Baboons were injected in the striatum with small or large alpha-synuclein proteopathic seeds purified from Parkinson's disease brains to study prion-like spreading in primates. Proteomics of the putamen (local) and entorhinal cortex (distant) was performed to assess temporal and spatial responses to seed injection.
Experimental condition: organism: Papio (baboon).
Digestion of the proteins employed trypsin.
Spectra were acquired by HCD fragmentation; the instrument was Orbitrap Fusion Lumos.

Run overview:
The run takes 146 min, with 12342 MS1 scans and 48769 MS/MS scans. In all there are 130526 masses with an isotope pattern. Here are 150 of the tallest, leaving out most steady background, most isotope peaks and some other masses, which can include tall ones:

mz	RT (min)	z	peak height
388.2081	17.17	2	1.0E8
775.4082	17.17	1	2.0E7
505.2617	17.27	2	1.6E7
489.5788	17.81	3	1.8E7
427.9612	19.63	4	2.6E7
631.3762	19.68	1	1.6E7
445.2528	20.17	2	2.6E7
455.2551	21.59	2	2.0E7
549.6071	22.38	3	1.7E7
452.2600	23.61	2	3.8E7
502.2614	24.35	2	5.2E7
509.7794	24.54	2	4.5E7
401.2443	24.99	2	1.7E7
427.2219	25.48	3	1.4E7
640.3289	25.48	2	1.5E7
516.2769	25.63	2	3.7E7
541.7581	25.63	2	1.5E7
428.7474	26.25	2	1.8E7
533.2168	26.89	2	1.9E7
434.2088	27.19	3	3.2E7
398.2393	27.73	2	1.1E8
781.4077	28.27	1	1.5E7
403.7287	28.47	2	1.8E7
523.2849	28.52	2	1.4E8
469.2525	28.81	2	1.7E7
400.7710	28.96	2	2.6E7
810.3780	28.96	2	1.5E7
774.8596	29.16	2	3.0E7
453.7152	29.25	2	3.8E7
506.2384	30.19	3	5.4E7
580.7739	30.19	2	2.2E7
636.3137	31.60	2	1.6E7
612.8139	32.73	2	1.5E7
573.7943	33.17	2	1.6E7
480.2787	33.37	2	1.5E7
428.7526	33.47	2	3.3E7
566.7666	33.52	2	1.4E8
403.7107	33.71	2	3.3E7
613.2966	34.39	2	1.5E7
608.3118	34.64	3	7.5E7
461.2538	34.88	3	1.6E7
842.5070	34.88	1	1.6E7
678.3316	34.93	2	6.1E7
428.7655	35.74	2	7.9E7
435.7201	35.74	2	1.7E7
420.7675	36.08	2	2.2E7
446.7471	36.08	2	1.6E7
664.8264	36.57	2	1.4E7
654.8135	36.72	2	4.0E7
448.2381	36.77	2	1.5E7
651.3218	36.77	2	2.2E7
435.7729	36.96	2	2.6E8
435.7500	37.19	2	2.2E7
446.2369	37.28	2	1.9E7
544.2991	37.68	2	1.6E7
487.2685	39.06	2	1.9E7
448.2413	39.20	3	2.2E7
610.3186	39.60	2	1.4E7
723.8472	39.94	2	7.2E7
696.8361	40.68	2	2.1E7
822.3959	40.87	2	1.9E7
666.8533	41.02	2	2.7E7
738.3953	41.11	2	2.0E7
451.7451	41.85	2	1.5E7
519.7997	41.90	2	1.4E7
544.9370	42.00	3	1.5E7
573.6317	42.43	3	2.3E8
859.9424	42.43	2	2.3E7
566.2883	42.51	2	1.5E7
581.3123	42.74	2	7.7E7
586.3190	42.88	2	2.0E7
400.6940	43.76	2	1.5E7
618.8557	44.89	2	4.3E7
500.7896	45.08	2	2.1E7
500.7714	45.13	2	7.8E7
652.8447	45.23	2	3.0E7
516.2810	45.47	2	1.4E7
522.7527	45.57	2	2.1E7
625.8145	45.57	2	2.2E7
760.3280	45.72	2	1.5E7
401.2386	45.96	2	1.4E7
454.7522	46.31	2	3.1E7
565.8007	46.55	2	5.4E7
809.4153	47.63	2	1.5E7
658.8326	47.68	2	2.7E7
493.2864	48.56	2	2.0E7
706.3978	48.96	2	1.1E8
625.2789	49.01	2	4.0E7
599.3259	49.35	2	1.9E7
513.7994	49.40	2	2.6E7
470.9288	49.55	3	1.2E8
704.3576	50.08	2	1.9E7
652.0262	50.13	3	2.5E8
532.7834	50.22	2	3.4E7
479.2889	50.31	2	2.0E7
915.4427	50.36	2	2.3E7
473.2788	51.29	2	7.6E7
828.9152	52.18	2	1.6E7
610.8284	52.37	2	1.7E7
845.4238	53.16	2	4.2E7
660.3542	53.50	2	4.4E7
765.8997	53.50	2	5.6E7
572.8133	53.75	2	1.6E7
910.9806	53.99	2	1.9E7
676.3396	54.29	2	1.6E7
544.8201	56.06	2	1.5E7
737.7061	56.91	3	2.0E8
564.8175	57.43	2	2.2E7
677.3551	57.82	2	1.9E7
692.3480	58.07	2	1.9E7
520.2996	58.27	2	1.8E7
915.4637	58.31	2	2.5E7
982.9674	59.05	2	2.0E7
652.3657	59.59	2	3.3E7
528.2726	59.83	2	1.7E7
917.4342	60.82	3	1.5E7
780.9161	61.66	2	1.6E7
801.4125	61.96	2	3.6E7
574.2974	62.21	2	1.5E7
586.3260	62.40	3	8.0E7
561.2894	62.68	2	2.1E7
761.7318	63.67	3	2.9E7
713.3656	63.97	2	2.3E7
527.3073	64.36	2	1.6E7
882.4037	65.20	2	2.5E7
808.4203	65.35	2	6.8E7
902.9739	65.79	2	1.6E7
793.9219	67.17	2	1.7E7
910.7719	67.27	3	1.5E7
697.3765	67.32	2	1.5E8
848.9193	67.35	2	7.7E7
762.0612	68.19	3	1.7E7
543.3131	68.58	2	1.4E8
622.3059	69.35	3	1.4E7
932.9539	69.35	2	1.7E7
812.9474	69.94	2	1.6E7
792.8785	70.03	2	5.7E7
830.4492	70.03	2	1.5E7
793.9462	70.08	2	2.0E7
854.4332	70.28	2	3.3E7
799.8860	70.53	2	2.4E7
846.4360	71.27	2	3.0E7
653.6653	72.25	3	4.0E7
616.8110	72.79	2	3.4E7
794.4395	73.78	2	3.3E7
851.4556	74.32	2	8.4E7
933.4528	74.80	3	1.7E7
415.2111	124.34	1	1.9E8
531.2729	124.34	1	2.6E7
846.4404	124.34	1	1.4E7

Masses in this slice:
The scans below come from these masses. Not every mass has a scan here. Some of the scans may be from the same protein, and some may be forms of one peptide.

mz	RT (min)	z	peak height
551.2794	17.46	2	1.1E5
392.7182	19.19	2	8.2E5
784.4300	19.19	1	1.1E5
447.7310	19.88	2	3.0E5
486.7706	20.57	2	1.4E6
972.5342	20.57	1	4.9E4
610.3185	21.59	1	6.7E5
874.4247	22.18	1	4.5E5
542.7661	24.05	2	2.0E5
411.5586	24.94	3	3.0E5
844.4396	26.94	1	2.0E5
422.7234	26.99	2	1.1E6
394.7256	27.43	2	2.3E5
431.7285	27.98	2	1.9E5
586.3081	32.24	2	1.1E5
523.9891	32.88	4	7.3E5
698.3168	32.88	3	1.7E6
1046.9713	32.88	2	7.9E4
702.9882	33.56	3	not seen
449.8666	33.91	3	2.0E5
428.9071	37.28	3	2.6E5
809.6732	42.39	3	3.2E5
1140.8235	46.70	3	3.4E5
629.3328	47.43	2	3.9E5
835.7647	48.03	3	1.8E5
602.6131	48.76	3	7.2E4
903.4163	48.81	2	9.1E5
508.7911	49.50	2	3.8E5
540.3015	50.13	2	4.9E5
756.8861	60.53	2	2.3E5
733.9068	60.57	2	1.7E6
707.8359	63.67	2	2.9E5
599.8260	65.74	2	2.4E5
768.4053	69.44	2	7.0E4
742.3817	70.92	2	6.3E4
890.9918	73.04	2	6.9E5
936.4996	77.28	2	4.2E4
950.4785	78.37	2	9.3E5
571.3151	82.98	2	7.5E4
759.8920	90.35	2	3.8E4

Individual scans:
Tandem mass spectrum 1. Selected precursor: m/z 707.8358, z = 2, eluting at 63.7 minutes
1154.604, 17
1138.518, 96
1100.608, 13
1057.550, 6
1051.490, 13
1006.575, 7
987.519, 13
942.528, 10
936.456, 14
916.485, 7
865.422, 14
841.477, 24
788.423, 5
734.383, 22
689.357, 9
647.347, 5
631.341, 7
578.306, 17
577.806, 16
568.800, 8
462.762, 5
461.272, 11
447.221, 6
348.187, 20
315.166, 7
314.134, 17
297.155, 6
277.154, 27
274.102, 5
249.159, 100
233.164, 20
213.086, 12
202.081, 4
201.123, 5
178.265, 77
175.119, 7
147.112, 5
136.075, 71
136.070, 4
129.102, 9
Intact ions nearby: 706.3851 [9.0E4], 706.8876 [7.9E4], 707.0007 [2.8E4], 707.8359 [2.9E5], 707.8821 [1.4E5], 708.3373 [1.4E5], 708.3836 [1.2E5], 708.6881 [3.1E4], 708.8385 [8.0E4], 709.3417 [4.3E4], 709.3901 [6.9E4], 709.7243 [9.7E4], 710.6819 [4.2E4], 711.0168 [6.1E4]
Call: YISDAMSWLNSK [99%]
Source protein: Heat shock 70 kDa protein 4L (HSPA4L, A0A096NPS1, Papio anubis)
Peak identities:
ion	m/z
a2	249.16
y10	1138.52
imm(Y)	136.08
b2	277.15
y6	734.38
y3	348.19
y7	865.42
y8	936.46
y9	1051.49
y4	461.27
y1-H2O	129.10
int. LNS	315.17
int. LNS-H2O	297.16
y1	147.11
y5	647.35
int. IS	201.12
int. SDA	274.10
int. NS	202.08

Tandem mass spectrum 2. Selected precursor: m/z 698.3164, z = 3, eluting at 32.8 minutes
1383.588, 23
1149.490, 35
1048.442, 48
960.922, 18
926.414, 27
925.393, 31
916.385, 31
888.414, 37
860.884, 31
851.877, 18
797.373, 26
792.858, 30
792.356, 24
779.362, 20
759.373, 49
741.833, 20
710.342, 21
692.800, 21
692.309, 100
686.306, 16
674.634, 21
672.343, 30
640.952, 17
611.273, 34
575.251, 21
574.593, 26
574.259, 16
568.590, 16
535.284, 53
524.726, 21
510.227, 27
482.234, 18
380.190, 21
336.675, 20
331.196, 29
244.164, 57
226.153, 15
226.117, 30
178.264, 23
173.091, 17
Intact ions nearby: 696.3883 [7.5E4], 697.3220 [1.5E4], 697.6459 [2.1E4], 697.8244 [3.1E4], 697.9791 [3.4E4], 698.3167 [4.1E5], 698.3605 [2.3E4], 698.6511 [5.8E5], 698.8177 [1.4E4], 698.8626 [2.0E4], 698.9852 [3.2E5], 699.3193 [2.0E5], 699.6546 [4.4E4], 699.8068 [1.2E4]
Call: ATAEHTVSFTC(cam)ESHGFSPK [99%]
Source protein: a variant or close relative of Ig-like domain-containing protein (A0A8I5N554, Papio anubis)
Peak identities:
ion	m/z
y2	244.16
y5	535.28
y7	759.37
y9	1048.44
y8	888.41
y10	1149.49
b6	611.27
y15++	860.88
b17++	925.39
b17-H2O++	916.39
b3-H2O	226.12
y6	672.34
y14++ 13C	792.86
y3	331.20
b5	510.23
b8	797.37
y14++	792.36
y12	1383.59
b7	710.34
y10++	575.25
y7++	380.19
y9++	524.73
y18+++	674.63
b8-H2O	779.36
y6++	336.68
y13++	741.83
a5	482.23
y17++	960.92
y15-H2O++	851.88
b2	173.09
y17+++	640.95
y2-H2O	226.15

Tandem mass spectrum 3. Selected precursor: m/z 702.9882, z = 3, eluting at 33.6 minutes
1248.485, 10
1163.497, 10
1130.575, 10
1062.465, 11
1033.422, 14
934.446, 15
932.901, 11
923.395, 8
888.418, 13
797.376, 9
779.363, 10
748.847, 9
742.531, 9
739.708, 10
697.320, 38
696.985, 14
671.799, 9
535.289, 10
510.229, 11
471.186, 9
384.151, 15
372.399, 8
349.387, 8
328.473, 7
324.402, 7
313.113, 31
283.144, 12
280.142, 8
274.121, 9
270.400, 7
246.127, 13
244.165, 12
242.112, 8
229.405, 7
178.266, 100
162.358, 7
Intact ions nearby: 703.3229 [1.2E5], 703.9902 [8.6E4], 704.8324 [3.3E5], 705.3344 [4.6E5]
Call: ATAEHTVSFTC(pam)ESHGFSPK [40%]
Source protein: a variant or close relative of Ig-like domain-containing protein (A0A8I5N554, Papio anubis), if the peptide is right
Peak identities:
ion	m/z
precursor-H2O+++	696.99
y8	888.42
y2	244.17
y9	1062.47
b5	510.23
y5	535.29
b8-H2O	779.36
b8	797.38
y13++	748.85
b17-H2O++	923.40

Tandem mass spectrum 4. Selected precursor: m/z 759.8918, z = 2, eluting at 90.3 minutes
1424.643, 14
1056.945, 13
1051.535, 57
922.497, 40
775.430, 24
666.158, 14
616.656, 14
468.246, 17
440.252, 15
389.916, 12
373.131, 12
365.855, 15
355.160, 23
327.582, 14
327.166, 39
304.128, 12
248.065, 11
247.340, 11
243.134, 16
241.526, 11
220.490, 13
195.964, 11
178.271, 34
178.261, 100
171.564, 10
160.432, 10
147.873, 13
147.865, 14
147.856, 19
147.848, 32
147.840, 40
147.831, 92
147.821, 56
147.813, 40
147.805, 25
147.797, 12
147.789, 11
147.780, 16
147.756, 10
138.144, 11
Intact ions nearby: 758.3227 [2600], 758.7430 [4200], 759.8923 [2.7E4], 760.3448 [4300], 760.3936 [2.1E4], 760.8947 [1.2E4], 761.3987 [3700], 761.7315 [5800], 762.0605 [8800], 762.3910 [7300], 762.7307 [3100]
Call: (pyro)-QGSVIEFSTILEGR [90%]
Source protein: Wolframin (WFS1, A0A8I5NSY6, Papio anubis)
Peak identities:
ion	m/z
y9	1051.54
y8	922.50
a4	327.17
y7	775.43
b4	355.16
b5	468.25
a5	440.25

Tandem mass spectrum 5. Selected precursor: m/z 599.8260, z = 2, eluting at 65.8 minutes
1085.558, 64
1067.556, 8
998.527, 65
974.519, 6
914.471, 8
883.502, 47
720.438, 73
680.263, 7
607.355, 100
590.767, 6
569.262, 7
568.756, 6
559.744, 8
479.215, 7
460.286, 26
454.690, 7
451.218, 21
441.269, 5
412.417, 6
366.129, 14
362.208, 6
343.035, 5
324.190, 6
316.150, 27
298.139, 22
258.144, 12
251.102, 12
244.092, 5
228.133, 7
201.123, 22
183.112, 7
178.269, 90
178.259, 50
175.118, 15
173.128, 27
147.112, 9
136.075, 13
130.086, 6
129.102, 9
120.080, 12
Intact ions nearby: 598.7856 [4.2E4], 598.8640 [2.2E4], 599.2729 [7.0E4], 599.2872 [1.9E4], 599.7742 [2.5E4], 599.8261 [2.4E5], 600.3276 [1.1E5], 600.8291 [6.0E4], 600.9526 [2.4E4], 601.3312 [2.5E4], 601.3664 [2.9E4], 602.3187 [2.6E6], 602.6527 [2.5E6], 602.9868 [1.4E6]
Call: LSDYLFTLAR [99%]
Source protein: Corrinoid adenosyltransferase MMAB (MMAB, A0A8I5NRE3, Papio anubis)
Peak identities:
ion	m/z
y5	607.36
y6	720.44
y8	998.53
y9	1085.56
y7	883.50
b3	316.15
a2	173.13
y4	460.29
b3-H2O	298.14
b2	201.12
a4	451.22
y1	175.12
int. SDY	366.13
imm(Y)	136.08
imm(F)	120.08
y9-H2O	1067.56
b2-H2O	183.11
b4	479.22
int. LFT	362.21

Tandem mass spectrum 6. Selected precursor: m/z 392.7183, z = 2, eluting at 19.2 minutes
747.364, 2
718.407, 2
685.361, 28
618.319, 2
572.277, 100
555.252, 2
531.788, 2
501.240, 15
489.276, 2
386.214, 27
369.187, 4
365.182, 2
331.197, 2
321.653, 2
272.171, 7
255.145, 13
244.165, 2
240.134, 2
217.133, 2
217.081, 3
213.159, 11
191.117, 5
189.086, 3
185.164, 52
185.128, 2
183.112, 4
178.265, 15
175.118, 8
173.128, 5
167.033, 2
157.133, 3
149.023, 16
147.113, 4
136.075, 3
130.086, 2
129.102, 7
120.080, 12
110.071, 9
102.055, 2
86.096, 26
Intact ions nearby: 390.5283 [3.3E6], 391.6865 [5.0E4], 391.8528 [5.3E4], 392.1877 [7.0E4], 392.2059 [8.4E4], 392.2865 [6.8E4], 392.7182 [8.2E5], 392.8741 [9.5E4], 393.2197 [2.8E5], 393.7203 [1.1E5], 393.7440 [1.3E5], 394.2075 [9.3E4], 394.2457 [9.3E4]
Call: VLADNPR [99%]
Source protein: Enoyl-CoA delta isomerase 1, mitochondrial (ECI1, A0A8I5N556, Papio anubis)
Peak identities:
ion	m/z
y5	572.28
a2	185.16
y6	685.36
y3	386.21
imm(L/I)	86.10
y4	501.24
y2-NH3	255.15
b2	213.16
y1	175.12
y2	272.17
y3-NH3	369.19
int. LA-CO	157.13
y5-NH3	555.25
int. LA	185.13

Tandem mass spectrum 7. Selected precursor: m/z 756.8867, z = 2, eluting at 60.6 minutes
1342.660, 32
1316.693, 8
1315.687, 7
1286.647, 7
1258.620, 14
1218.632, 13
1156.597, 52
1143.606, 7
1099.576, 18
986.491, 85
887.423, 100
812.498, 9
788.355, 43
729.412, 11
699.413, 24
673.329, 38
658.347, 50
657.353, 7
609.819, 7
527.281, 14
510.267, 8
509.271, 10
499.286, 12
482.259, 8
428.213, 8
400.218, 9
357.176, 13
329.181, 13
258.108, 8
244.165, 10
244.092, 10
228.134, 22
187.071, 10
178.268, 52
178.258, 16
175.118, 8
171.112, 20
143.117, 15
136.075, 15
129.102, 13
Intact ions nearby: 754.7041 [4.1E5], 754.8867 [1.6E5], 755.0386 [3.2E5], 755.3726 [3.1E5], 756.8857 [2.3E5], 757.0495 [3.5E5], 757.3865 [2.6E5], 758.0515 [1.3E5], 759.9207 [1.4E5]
Call: VAGEGLVVDYTFSR [99%]
Source protein: AP-3 complex subunit beta (AP3B2, A0A2I3N6W2, Papio anubis)
Peak identities:
ion	m/z
y7	887.42
y8	986.49
y10	1156.60
y6	788.36
y5	673.33
y12	1342.66
b3	228.13
b2	171.11
y9	1099.58
a2	143.12
imm(Y)	136.08
b6	527.28
a4	329.18
b4	357.18
a6	499.29
int. GE	187.07
int. GEG	244.09
b6-H2O	509.27
y1	175.12
int. AGE	258.11
y4	510.27

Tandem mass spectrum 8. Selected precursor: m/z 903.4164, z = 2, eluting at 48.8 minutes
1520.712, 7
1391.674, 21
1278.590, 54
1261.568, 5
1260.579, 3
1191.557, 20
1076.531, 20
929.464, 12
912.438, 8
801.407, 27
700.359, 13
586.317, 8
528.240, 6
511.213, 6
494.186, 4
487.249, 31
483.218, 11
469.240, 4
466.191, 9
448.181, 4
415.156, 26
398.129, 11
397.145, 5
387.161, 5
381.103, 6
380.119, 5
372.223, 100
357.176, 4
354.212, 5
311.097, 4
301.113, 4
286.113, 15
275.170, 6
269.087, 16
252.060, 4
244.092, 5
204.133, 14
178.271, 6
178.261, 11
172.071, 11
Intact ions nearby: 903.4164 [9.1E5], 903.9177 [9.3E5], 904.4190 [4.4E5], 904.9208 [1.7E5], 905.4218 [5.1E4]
Call: NGNELSDFQTNVDPAGK [99%]
Source protein: Ig-like domain-containing protein (A0A8I5N554, Papio anubis)
Peak identities:
ion	m/z
y4	372.22
y12	1278.59
y5	487.25
y8	801.41
b4	415.16
y13	1391.67
y10	1076.53
y11	1191.56
b3-NH3	269.09
b3	286.11
y2	204.13
y7	700.36
y9	929.46
b2	172.07
b4-NH3	398.13
y9-NH3	912.44
y6	586.32
y14	1520.71
y3	275.17
b5-NH3	511.21
b5	528.24
int. NE	244.09
y4-H2O	354.21
b4-H2O	397.15
y12-NH3	1261.57
a4	387.16
int. NEL	357.18
int. GNE	301.11
y5-H2O	469.24
y12-H2O	1260.58

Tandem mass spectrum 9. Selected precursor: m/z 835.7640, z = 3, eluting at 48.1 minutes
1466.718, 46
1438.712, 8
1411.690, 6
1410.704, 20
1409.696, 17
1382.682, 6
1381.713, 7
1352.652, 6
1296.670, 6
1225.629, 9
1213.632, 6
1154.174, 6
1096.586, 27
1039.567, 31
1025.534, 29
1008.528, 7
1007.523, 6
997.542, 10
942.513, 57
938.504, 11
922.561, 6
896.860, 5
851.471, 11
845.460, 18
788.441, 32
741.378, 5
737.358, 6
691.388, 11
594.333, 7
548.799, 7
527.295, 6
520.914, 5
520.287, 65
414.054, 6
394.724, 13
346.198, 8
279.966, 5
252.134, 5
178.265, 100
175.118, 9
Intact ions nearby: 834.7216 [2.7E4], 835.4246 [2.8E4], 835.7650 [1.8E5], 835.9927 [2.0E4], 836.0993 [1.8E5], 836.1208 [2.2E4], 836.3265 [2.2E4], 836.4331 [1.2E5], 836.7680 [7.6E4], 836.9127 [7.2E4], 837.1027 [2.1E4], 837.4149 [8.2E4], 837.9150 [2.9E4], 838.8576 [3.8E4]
Call: AADRLPNLSSPSAEGPPGPPPGPAPR [99%]
Source protein: Target of myb1 membrane trafficking protein (TOM1, A0A096NJR5, Papio anubis)
Peak identities:
ion	m/z
y11++	520.29
y10	942.51
b15	1466.72
y8	788.44
y11	1039.57
b10	1025.53
y12	1096.59
b14 13C	1410.70
y9	845.46
b14	1409.70
y8++	394.72
b8	851.47
y7	691.39
b9	938.50
a10	997.54
y13	1225.63
y1	175.12
y7++	346.20
y6	594.33
b10-H2O 13C	1008.53
a14	1381.71
y12++	548.80
b5	527.30
b10-H2O	1007.52
y14	1296.67
int. GPP	252.13

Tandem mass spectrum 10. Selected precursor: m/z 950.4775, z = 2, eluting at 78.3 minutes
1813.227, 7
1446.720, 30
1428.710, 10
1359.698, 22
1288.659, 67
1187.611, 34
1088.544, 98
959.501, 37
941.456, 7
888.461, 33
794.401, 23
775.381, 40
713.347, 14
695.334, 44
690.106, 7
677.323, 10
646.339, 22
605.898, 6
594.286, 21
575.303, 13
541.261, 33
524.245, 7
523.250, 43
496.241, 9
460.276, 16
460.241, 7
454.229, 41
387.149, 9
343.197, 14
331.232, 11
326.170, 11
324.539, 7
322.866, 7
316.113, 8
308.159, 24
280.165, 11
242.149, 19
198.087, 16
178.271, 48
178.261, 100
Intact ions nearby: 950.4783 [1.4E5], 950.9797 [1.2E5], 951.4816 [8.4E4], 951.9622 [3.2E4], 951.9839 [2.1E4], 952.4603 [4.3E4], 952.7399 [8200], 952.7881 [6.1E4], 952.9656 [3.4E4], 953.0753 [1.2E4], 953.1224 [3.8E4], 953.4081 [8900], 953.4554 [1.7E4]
Call: (pyro)-QTLQSATVEAIEADEAIK [99%]
Source protein: Serine/threonine-protein phosphatase (PPP3CA, A0A2I3N1U0, Papio anubis)
Peak identities:
ion	m/z
y10	1088.54
y12	1288.66
b7-H2O	695.33
b5-H2O	523.25
b4	454.23
y7	775.38
y9	959.50
y11	1187.61
b5	541.26
y8	888.46
y14	1446.72
b3-H2O	308.16
b8-H2O	794.40
y13	1359.70
y6	646.34
b6-H2O	594.29
int. LQ	242.15
y4	460.28
b7	713.35
int. TLQ	343.20
y5	575.30
b3	326.17
y3	331.23
y14-H2O	1428.71
int. ADEA	387.15
int. EAD	316.11
b9	941.46

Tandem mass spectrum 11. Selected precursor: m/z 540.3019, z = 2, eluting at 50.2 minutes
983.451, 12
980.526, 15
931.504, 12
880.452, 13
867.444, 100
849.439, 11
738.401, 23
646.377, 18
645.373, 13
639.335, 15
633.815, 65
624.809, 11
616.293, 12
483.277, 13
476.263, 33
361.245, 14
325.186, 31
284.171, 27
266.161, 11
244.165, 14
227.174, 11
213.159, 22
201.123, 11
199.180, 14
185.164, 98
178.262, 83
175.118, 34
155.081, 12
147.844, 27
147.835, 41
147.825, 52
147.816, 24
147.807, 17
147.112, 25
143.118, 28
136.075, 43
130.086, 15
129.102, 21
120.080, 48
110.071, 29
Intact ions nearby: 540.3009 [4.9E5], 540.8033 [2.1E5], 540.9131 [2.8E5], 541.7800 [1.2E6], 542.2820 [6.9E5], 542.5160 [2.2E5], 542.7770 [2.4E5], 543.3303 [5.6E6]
Call: VIEVYDLTK [99%]
Source protein: Phagophore assembly factor 1 (PHAF1, A0A096NJA7, Papio anubis)
Peak identities:
ion	m/z
y7	867.44
a2	185.16
imm(Y)	136.08
y1	147.11
y6	738.40
b2	213.16
y1-H2O	129.10
y1-NH3	130.09
y8	980.53
y5	639.34
y3	361.25
y7-H2O	849.44

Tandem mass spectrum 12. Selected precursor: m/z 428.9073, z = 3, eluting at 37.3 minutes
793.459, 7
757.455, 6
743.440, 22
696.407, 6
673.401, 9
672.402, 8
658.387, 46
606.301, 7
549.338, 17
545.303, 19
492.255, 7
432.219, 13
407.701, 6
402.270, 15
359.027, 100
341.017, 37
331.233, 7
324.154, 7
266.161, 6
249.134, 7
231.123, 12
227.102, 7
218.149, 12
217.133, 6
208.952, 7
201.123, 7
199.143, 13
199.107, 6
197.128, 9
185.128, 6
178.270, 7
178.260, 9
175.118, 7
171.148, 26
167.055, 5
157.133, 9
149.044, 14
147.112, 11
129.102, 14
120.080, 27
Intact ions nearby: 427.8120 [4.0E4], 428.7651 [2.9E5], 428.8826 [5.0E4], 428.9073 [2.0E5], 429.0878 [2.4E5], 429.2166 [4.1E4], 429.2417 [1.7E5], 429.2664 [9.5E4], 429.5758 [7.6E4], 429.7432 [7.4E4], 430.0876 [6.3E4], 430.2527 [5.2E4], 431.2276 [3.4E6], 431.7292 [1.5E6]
Call: KHPEPFFALAK [99%]
Source protein: NAD-dependent protein deacetylase (SIRT2, A0A0A0MVF2, Papio anubis)
Peak identities:
ion	m/z
imm(F)	120.08
y5	549.34
y4	402.27
y1-H2O	129.10
y2	218.15
y1	147.11
b4	492.26
y7	793.46
b2-NH3	249.13
int. PEP	324.15
y3	331.23
y2-NH3	201.12
y6	696.41
b2	266.16

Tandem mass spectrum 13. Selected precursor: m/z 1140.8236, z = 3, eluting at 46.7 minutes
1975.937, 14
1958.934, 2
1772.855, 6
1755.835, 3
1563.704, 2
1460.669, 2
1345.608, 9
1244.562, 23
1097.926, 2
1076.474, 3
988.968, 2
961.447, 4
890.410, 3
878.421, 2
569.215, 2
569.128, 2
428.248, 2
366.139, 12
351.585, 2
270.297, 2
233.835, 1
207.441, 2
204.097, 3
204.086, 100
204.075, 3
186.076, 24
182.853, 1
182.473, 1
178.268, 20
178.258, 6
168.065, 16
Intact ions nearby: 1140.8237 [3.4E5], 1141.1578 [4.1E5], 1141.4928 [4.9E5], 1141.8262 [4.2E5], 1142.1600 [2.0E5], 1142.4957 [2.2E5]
Call: ISNITPADAGTYYC(cam)VK plus an N-glycan near 1648 Da; its composition is open [90%]
Source protein: Ig-like domain-containing protein (A0A8I5N554, Papio anubis)
Peak identities:
ion	m/z
HexNAc	204.09
HexNAc-H2O	186.08
y11	1244.56
HexNAc-2H2O	168.07
Y1	1975.94
HexHexNAc	366.14
y12	1345.61
Y0	1772.86
y8	961.45
y7	890.41
y9	1076.47
b4	428.25

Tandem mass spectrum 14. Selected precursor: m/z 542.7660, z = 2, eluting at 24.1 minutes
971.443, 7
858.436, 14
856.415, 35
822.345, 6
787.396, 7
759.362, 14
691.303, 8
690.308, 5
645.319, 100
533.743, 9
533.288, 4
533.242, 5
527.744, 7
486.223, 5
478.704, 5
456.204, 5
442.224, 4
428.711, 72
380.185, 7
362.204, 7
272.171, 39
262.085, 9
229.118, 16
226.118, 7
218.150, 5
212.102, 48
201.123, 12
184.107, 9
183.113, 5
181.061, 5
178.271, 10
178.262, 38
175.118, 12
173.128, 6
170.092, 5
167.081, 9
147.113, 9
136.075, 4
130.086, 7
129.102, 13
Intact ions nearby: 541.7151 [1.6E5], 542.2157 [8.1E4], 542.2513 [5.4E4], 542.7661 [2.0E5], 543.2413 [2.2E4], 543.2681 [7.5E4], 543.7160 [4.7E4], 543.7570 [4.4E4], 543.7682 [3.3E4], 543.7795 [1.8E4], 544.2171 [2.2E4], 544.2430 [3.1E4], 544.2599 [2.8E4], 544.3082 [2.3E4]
Call: IDPNPADSQK [99%]
Source protein: TIP41-like protein (TIPRL, A0A096N0J9, Papio anubis)
Peak identities:
ion	m/z
y6	645.32
y8++	428.71
int. PN	212.10
y8	856.42
b2	229.12
y7	759.36
y1-H2O	129.10
a2	201.12
int. PN-CO	184.11
y1	147.11
y7++	380.19
y1-NH3	130.09
y3	362.20
y9	971.44
y9++	486.22

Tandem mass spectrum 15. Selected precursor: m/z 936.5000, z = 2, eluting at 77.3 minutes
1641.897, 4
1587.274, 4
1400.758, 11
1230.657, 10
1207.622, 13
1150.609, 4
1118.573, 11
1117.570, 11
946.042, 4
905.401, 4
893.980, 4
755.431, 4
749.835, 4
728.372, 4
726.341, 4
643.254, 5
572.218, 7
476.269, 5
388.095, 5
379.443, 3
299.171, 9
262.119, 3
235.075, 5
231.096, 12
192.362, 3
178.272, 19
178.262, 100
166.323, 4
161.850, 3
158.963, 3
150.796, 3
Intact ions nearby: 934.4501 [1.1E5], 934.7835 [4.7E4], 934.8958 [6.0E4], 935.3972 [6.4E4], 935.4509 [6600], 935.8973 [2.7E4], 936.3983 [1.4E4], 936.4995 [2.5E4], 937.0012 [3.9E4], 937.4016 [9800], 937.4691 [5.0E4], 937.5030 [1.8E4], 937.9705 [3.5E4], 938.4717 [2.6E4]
Call: TELQGLIGQLDEVSLEK [90%]
Source protein: BAG family molecular chaperone regulator 5 (BAG5, A0A096NJY9, Papio anubis)
Peak identities:
ion	m/z
b2	231.10
y10 13C	1118.57
y10	1117.57
y13	1400.76
y11	1230.66
int. LQG	299.17
y4	476.27
y15	1641.90
b11-H2O	1150.61
b7	755.43

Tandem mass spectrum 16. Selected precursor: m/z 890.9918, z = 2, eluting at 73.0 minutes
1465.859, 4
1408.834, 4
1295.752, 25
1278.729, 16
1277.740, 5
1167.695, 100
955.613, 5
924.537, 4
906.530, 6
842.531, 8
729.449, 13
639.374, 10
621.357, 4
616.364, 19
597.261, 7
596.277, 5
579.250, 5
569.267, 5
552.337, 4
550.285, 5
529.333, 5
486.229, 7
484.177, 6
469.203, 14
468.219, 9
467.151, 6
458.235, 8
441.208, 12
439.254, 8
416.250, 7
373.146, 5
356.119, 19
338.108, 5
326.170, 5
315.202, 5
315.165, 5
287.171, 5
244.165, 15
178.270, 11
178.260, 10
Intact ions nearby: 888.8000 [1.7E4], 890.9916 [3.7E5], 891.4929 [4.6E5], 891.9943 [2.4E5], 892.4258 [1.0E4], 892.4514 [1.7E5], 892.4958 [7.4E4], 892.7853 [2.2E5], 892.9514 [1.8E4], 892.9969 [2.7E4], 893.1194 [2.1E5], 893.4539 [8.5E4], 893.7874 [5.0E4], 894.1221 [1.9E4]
Call: GNSGGIQPDLLISLTAPK [99%]
Source protein: NAD(P)H-hydrate epimerase (APOA1BP, A0A096MYU1, Papio anubis)
Peak identities:
ion	m/z
y11	1167.70
y12	1295.75
y6	616.36
b5-NH3	356.12
y12-NH3	1278.73
y2	244.17
b6-NH3	469.20
y7	729.45
y12-H2O++	639.37
b6-H2O	468.22
a6	458.24
y8	842.53
int. PDLL	439.25
b7-NH3	597.26
y4	416.25
b6	486.23
b5	373.15
int. SGGI	315.17
y9	955.61
y12-H2O	1277.74
y5	529.33
y3	315.20
b7-H2O	596.28
int. PDL	326.17
int. PDLLI	552.34
y13	1408.83
y14	1465.86

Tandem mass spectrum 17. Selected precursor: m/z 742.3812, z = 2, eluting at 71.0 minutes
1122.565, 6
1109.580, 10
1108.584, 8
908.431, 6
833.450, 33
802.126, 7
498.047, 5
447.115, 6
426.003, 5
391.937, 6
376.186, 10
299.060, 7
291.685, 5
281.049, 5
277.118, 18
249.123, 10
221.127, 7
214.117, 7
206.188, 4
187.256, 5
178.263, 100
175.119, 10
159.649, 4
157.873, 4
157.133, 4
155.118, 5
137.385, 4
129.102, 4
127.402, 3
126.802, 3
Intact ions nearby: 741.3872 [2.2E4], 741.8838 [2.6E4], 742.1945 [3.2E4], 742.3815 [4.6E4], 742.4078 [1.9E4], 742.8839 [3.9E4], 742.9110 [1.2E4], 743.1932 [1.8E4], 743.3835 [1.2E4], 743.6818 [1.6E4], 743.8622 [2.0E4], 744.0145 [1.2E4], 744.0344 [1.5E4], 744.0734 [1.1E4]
Call: FEVFQPGDYIIR [90%]
Source protein: Hyperpolarization activated cyclic nucleotide gated potassium channel 1 (HCN1, A0A096MWN1, Papio anubis)
Peak identities:
ion	m/z
y7	833.45
b2	277.12
b3	376.19
a2	249.12
y9 13C	1109.58
y1	175.12
y9	1108.58

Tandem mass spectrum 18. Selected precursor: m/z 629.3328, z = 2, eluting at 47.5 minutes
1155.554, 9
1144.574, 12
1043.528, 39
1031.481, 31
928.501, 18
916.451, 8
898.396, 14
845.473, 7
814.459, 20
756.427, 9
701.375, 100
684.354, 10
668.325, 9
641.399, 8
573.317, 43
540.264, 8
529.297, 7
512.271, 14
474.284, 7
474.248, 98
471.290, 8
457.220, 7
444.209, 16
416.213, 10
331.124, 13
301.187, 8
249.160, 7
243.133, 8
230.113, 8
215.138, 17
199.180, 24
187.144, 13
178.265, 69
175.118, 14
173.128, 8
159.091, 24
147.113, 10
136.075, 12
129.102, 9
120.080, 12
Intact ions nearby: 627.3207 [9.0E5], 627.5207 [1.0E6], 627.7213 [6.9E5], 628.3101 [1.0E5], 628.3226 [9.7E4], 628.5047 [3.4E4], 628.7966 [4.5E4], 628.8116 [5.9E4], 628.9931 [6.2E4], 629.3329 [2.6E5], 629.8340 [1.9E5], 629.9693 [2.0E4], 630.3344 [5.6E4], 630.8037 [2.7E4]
Call: LTDNIQVPMAR [99%]
Source protein: AP-3 complex subunit beta (AP3B2, A0A2I3N6W2, Papio anubis)
Peak identities:
ion	m/z
y6	701.38
y4	474.25
y5	573.32
y9	1043.53
y7	814.46
y8	928.50
b2	215.14
b4	444.21
y1	175.12
a2	187.14
int. TDN	331.12
y10	1144.57
y6-NH3	684.35
a4	416.21
b6-NH3	668.33
b5-NH3	540.26
y4-NH3	457.22

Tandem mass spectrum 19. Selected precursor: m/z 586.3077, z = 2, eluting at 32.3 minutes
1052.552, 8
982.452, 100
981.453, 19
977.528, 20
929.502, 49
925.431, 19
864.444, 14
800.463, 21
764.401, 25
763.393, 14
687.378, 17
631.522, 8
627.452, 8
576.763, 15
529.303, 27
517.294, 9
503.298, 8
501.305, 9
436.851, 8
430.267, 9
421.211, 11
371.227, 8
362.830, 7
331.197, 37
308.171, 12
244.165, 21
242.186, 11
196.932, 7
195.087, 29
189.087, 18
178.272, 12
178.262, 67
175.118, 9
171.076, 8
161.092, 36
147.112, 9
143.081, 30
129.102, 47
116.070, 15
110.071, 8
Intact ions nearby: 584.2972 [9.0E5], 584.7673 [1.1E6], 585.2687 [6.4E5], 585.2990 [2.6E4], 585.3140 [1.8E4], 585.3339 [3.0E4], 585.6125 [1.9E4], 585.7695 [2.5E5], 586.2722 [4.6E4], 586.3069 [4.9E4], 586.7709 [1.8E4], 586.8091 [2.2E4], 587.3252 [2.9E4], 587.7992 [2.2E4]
Call: GHIFAEELQK [90%]
Source protein: Corrinoid adenosyltransferase MMAB (MMAB, A0A8I5NRE3, Papio anubis)
Peak identities:
ion	m/z
y1-H2O	129.10
b2	195.09
y8	977.53
y7	864.44
b3	308.17
y4	517.29
y1	147.11
imm(H)	110.07
y3-NH3	371.23
Probably co-isolated: STGC(cam)DFAVSPK (2+, m/z 584.77): b2 189.09, y2 244.17, y3 331.20, y4 430.27, y5 501.31, y7 763.39

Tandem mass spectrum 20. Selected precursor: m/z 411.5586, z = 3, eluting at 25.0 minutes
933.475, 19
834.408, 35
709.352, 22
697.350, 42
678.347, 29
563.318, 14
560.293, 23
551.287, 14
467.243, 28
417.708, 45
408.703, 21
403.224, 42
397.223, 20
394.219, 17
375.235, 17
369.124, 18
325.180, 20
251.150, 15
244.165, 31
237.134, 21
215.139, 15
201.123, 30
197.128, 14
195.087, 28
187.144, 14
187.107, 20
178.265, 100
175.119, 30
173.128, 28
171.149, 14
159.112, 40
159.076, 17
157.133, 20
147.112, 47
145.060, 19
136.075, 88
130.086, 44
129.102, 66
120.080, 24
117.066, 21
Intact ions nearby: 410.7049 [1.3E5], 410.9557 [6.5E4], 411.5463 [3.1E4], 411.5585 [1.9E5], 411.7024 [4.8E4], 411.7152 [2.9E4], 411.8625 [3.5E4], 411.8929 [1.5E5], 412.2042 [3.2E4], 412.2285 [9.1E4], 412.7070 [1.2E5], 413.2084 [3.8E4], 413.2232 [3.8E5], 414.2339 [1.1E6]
Call: LSVVHTNTYAK [99%]
Source protein: ADAM metallopeptidase domain 22 (ADAM22, A0A2I3M499, Papio anubis)
Peak identities:
ion	m/z
imm(Y)	136.08
y1-H2O	129.10
y1	147.11
y7++	417.71
y1-NH3	130.09
y6	697.35
y7	834.41
b2	201.12
a2	173.13
y8++	467.24
y10++	560.29
y7-H2O++	408.70
y8	933.48
y10-H2O++	551.29

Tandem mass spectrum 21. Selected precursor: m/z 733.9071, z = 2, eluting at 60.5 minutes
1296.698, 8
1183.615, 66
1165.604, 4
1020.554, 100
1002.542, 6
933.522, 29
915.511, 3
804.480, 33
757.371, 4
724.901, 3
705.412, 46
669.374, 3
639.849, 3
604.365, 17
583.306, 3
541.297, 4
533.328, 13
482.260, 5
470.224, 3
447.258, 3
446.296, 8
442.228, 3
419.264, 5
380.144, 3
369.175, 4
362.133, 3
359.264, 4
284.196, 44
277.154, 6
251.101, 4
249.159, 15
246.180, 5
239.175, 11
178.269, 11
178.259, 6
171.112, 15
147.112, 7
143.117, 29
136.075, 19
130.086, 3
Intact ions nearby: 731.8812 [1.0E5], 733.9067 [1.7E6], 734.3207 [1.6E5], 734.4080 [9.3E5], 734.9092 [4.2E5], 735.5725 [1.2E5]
Call: GLLYSEVTASSLVK [99%]
Source protein: Alpha-adducin (ADD1, A0A096NZ36, Papio anubis)
Peak identities:
ion	m/z
y10	1020.55
y11	1183.62
y7	705.41
b3	284.20
y8	804.48
y9	933.52
a2	143.12
imm(Y)	136.08
y6	604.37
b2	171.11
int. LY-CO	249.16
y5	533.33
y4	446.30
y12	1296.70
y1	147.11
y10-H2O	1002.54
int. LY	277.15
y2	246.18
a4	419.26
y11-H2O	1165.60
int. YS	251.10
y3	359.26
int. YSE-H2O	362.13
y1-NH3	130.09
int. YSE	380.14
precursor-H2O++	724.90
y11-H2O++	583.31
y12-H2O++	639.85
b4	447.26
y9-H2O	915.51

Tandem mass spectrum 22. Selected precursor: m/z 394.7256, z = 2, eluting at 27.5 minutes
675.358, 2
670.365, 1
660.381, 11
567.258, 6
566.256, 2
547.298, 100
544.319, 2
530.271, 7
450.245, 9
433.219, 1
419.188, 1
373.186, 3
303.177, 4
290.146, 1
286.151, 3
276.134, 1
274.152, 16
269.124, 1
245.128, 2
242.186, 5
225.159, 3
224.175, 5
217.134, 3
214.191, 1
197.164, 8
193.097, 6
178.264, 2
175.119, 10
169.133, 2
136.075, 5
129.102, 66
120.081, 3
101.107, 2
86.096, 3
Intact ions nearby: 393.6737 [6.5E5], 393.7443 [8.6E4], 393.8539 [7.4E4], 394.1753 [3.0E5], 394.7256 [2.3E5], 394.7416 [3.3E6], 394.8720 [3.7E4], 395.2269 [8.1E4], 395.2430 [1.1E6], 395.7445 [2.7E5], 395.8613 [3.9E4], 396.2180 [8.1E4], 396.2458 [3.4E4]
Call: no reliable match

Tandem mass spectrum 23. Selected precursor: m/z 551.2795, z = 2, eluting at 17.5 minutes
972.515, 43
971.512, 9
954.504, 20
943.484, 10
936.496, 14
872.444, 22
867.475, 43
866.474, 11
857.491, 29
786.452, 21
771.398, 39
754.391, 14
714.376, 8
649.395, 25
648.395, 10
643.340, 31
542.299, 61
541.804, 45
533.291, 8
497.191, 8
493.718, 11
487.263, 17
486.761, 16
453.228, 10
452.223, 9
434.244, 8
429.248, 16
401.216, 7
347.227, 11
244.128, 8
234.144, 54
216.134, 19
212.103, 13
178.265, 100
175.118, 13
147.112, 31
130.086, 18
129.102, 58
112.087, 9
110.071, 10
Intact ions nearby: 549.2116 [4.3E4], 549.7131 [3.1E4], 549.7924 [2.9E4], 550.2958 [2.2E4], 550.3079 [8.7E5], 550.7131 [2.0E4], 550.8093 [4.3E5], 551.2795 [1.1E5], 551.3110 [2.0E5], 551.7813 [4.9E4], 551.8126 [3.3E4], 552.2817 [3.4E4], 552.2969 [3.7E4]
Call: ASATGAGPAAAEK [99%]
Source protein: Hyperpolarization activated cyclic nucleotide gated potassium channel 1 (HCN1, A0A096MWN1, Papio anubis)
Peak identities:
ion	m/z
y1-H2O	129.10
y9	771.40
y1	147.11
y7	643.34
y10	872.44
y1-NH3	130.09
b3-H2O	212.10
y11	943.48
y8	714.38
Probably co-isolated: KDAHSTLLSK (2+, m/z 550.31): y2 234.14, b2 244.13, y3 347.23, b4 452.22, y6 648.40, b8 866.47, y9 971.51

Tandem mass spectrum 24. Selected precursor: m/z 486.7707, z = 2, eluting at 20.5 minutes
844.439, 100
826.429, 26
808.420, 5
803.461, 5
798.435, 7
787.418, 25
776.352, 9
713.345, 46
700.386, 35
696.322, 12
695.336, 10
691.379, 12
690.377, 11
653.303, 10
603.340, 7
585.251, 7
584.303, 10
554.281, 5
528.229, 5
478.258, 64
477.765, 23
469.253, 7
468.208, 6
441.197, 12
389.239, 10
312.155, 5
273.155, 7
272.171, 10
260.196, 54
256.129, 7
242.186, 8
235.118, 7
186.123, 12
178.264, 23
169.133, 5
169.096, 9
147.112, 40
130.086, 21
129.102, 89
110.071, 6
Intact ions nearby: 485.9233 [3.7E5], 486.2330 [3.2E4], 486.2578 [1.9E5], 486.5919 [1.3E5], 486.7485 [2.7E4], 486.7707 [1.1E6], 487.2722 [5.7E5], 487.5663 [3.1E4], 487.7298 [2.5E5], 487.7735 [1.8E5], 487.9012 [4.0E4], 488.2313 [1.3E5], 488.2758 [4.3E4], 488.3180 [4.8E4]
Call: KGSPDVELK [99%]
Source protein: Ig-like domain-containing protein (A0A8I5N554, Papio anubis)
Peak identities:
ion	m/z
y8	844.44
y1-H2O	129.10
precursor-NH3++	478.26
y2	260.20
b7	713.35
y1	147.11
y6	700.39
b8	826.43
y7	787.42
precursor-H2O++	477.77
y1-NH3	130.09
b7-NH3	696.32
b2	186.12
int. PDVE	441.20
b6	584.30
b7-H2O	695.34
y3	389.24
b2-NH3	169.10
y2-H2O	242.19
a8	798.44
b3-NH3	256.13
b3	273.16
b5-NH3	468.21
int. PDV	312.16
int. PDVEL	554.28
b8-H2O	808.42
Probably co-isolated: PHSYPALSAEQKK (3+, m/z 485.92): b2 235.12, y5 603.34, b6 653.30, y6 690.38, y7 803.46

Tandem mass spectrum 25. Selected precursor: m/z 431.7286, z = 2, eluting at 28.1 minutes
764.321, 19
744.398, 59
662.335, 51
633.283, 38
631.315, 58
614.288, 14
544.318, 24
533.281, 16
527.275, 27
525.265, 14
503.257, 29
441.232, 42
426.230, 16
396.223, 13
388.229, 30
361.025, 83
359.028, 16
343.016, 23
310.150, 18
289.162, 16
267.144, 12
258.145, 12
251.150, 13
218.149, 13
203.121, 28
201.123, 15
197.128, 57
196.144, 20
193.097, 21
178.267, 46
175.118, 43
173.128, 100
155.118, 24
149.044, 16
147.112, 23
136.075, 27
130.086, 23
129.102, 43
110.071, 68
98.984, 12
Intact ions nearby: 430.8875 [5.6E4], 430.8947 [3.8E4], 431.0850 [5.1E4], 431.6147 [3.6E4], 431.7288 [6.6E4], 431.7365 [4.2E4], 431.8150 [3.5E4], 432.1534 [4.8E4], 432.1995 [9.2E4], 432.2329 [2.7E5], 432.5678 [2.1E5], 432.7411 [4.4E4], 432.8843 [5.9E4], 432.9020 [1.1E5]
Call: SLDIDTAK [20%]; or SIDISEAK [15%]; or SLEEEKK [5%]
Source protein: DCN1-like protein (DCUN1D5, A0A096N7H0, Papio anubis), if the peptide is right
Peak identities for the first candidate:
ion	m/z
a2	173.13
y6	662.34
y1-H2O	129.10
y1-NH3	130.09
y1	147.11
b2	201.12
y2	218.15

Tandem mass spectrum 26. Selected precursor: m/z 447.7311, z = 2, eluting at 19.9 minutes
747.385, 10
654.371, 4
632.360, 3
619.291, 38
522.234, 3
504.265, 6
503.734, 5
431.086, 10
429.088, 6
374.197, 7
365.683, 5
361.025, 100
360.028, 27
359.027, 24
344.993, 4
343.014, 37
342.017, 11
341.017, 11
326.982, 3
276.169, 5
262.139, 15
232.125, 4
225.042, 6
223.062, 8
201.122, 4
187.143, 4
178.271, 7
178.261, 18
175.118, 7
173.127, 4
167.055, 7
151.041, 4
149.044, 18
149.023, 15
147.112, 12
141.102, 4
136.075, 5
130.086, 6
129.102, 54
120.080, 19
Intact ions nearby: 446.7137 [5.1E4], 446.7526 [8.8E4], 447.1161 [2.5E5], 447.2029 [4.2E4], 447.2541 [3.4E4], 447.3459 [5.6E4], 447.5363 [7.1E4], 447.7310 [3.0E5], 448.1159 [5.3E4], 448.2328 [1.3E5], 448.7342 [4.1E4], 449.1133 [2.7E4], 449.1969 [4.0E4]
Call: FKDLEDK [99%]
Source protein: Ubiquitin carboxyl-terminal hydrolase (USP14, A0A8I5NBP1, Papio anubis)
Peak identities:
ion	m/z
y1-H2O	129.10
y5	619.29
imm(F)	120.08
y2	262.14
y1	147.11
y6	747.39
y6++	374.20
y4	504.27
y1-NH3	130.09
b2	276.17
y6-NH3++	365.68

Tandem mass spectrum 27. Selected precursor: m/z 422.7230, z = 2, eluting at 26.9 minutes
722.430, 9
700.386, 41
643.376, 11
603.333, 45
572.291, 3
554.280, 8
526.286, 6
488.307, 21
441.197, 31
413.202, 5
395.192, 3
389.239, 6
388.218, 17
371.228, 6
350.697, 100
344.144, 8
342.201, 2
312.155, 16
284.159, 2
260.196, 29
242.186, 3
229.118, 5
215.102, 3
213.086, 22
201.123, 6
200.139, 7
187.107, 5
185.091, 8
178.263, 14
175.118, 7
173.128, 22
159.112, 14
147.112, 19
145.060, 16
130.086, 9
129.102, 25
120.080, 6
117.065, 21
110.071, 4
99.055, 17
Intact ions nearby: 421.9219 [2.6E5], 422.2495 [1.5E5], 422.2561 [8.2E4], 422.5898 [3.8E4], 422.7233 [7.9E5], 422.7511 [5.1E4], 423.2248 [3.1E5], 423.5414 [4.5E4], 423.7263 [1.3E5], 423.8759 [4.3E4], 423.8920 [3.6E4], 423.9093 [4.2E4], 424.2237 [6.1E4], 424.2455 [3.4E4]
Relative to scan 24, the neutral mass is about 128.10 Da lighter. Recurring here: that scan's y1, y2, y3 and y6. Shifted by that mass: that scan's b3 to 145.06 (b2 here).
Call: GSPDVELK [99%]
Source protein: Ig-like domain-containing protein (A0A8I5N554, Papio anubis)
Peak identities:
ion	m/z
y6++	350.70
y5	603.33
y6	700.39
int. PDVE	441.20
y2	260.20
y1-H2O	129.10
int. PD	213.09
a2	117.07
y4	488.31
y1	147.11
int. PDV	312.16
b2	145.06
y1-NH3	130.09
int. DVE	344.14
int. SP	185.09
int. PDVEL	554.28
int. VE-CO	201.12
y3-H2O	371.23
y3	389.24
int. VE	229.12
int. DV-CO	187.11
y2-H2O	242.19
int. DV	215.10
int. VEL	342.20

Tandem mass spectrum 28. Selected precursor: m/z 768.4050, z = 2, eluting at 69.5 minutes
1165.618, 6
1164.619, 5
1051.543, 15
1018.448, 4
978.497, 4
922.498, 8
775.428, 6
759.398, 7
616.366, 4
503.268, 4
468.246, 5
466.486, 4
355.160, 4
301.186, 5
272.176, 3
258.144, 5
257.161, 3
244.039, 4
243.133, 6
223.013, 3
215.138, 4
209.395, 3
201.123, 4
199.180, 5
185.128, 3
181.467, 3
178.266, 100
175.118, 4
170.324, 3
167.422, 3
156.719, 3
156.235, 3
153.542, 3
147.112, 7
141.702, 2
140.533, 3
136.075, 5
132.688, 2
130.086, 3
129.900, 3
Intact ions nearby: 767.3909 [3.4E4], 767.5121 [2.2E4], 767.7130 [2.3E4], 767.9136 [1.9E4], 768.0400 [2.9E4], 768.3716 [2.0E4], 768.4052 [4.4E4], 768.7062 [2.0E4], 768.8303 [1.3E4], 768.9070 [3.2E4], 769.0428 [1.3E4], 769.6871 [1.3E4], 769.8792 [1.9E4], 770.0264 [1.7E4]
Relative to scan 4, the neutral mass is about 17.03 Da heavier. Recurring here: that scan's y7, y8 and y9.
Call: QGSVIEFSTILEGR [90%]
Source protein: Wolframin (WFS1, A0A8I5NSY6, Papio anubis)
Peak identities:
ion	m/z
y9	1051.54
y8	922.50
precursor-H2O++	759.40
y10 13C	1165.62
y7	775.43
y10	1164.62
b5-NH3	468.25
b4-NH3	355.16
y1	175.12

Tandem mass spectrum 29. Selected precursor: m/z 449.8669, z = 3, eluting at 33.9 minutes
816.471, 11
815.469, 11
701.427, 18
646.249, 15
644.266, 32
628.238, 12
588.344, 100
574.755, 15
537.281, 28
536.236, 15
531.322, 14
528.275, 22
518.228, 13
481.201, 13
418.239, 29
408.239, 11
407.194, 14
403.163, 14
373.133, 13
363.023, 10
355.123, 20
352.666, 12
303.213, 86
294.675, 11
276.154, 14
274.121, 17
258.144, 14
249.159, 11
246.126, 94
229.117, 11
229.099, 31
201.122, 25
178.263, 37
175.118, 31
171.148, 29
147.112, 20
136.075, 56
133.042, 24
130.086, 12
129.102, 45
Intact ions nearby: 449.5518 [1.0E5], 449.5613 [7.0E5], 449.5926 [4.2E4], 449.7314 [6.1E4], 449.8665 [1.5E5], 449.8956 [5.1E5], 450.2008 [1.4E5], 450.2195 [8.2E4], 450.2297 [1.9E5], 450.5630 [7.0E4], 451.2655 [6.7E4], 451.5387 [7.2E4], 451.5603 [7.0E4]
Call: YDHLDPAEMEK [99%]
Source protein: Heat shock 70 kDa protein 4L (HSPA4L, A0A096NPS1, Papio anubis)
Peak identities:
ion	m/z
imm(Y)	136.08
y1-H2O	129.10
b5	644.27
y1	147.11
y4	536.24
y3	407.19
y2	276.15
y2-H2O	258.14
int. DHLD	481.20
y4-H2O	518.23
y1-NH3	130.09
y6++	352.67
Probably co-isolated: C(cam)LEENLGIDKR (3+, m/z 449.56): y1 175.12, b2 274.12, y2 303.21, b3 403.16, y3 418.24, y4 531.32, y5 588.34, b5 646.25, y6 701.43, y7 815.47

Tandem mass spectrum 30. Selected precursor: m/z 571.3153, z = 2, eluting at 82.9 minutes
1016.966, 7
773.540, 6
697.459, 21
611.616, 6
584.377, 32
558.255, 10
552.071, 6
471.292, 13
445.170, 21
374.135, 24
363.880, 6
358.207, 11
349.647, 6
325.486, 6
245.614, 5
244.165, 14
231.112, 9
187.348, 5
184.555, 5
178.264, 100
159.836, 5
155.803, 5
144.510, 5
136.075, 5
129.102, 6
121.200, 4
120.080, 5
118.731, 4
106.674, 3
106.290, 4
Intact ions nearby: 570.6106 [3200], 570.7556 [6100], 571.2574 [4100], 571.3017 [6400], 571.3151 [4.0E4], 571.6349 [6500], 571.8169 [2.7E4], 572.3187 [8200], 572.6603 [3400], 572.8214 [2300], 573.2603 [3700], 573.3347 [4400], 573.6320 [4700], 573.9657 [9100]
Call: unassigned

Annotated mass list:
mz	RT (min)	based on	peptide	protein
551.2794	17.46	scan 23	ASATGAGPAAAEK	HCN1
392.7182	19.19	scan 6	VLADNPR	ECI1
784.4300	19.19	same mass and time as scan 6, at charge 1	VLADNPR	ECI1
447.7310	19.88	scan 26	FKDLEDK	USP14
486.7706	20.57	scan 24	KGSPDVELK	Ig-like domain-containing protein (A0A8I5N554)
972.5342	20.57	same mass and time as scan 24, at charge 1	KGSPDVELK	Ig-like domain-containing protein (A0A8I5N554)
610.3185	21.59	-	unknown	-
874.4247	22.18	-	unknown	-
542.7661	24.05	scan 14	IDPNPADSQK	TIPRL
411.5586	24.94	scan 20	LSVVHTNTYAK	ADAM22
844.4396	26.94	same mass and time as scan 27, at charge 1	GSPDVELK	Ig-like domain-containing protein (A0A8I5N554)
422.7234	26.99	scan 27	GSPDVELK	Ig-like domain-containing protein (A0A8I5N554)
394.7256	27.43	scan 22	unknown	-
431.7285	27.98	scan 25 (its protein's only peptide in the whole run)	SLDIDTAK (only a guess)	DCUN1D5, if the peptide is right (rests on one peptide)
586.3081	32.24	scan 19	GHIFAEELQK	MMAB
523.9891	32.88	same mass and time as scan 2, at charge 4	ATAEHTVSFTC(cam)ESHGFSPK	a variant or close relative of Ig-like domain-containing protein (A0A8I5N554)
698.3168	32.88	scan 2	ATAEHTVSFTC(cam)ESHGFSPK	a variant or close relative of Ig-like domain-containing protein (A0A8I5N554)
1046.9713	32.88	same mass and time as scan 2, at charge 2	ATAEHTVSFTC(cam)ESHGFSPK	a variant or close relative of Ig-like domain-containing protein (A0A8I5N554)
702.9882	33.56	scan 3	ATAEHTVSFTC(pam)ESHGFSPK (only a guess)	a variant or close relative of Ig-like domain-containing protein (A0A8I5N554), if the peptide is right
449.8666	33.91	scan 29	YDHLDPAEMEK	HSPA4L
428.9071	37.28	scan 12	KHPEPFFALAK	SIRT2
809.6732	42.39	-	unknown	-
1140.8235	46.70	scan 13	ISNITPADAGTYYC(cam)VK, glycosylated (about 1648 Da of glycan, composition uncertain)	Ig-like domain-containing protein (A0A8I5N554)
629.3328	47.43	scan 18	LTDNIQVPMAR	AP3B2
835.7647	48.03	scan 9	AADRLPNLSSPSAEGPPGPPPGPAPR	TOM1
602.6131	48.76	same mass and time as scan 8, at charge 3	NGNELSDFQTNVDPAGK	Ig-like domain-containing protein (A0A8I5N554)
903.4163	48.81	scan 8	NGNELSDFQTNVDPAGK	Ig-like domain-containing protein (A0A8I5N554)
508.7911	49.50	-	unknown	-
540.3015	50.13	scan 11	VIEVYDLTK	PHAF1
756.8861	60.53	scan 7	VAGEGLVVDYTFSR	AP3B2
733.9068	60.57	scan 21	GLLYSEVTASSLVK	ADD1
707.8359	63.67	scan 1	YISDAMSWLNSK	HSPA4L
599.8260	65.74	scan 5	LSDYLFTLAR	MMAB
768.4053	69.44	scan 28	QGSVIEFSTILEGR	WFS1
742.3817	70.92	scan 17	FEVFQPGDYIIR	HCN1
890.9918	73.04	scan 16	GNSGGIQPDLLISLTAPK	APOA1BP
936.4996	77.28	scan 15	TELQGLIGQLDEVSLEK	BAG5
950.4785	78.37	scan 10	(pyro)-QTLQSATVEAIEADEAIK	PPP3CA
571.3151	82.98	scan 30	unknown	-
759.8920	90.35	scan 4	(pyro)-QGSVIEFSTILEGR	WFS1

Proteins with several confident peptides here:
- Scans 1 and 29: 2 peptides of Heat shock 70 kDa protein 4L (HSPA4L, A0A096NPS1, Papio anubis). These scans cover residues 727-737 and 741-752 of its 840 residues.
- Scans 2, 8, 13, 24 and 27: 5 peptides of Ig-like domain-containing protein (A0A8I5N554, Papio anubis) or of its close relatives. Scan 3 may belong here too.
- Scans 5 and 19: 2 peptides of Corrinoid adenosyltransferase MMAB (MMAB, A0A8I5NRE3, Papio anubis). These scans cover residues 101-110 and 210-219 of its 244 residues.
- Scans 7 and 18: 2 peptides of AP-3 complex subunit beta (AP3B2, A0A2I3N6W2, Papio anubis). These scans cover residues 490-500 and 885-898 of its 1101 residues.
- Scans 17 and 23: 2 peptides of Hyperpolarization activated cyclic nucleotide gated potassium channel 1 (HCN1, A0A096MWN1, Papio anubis). These scans cover residues 25-37 and 488-499 of its 885 residues.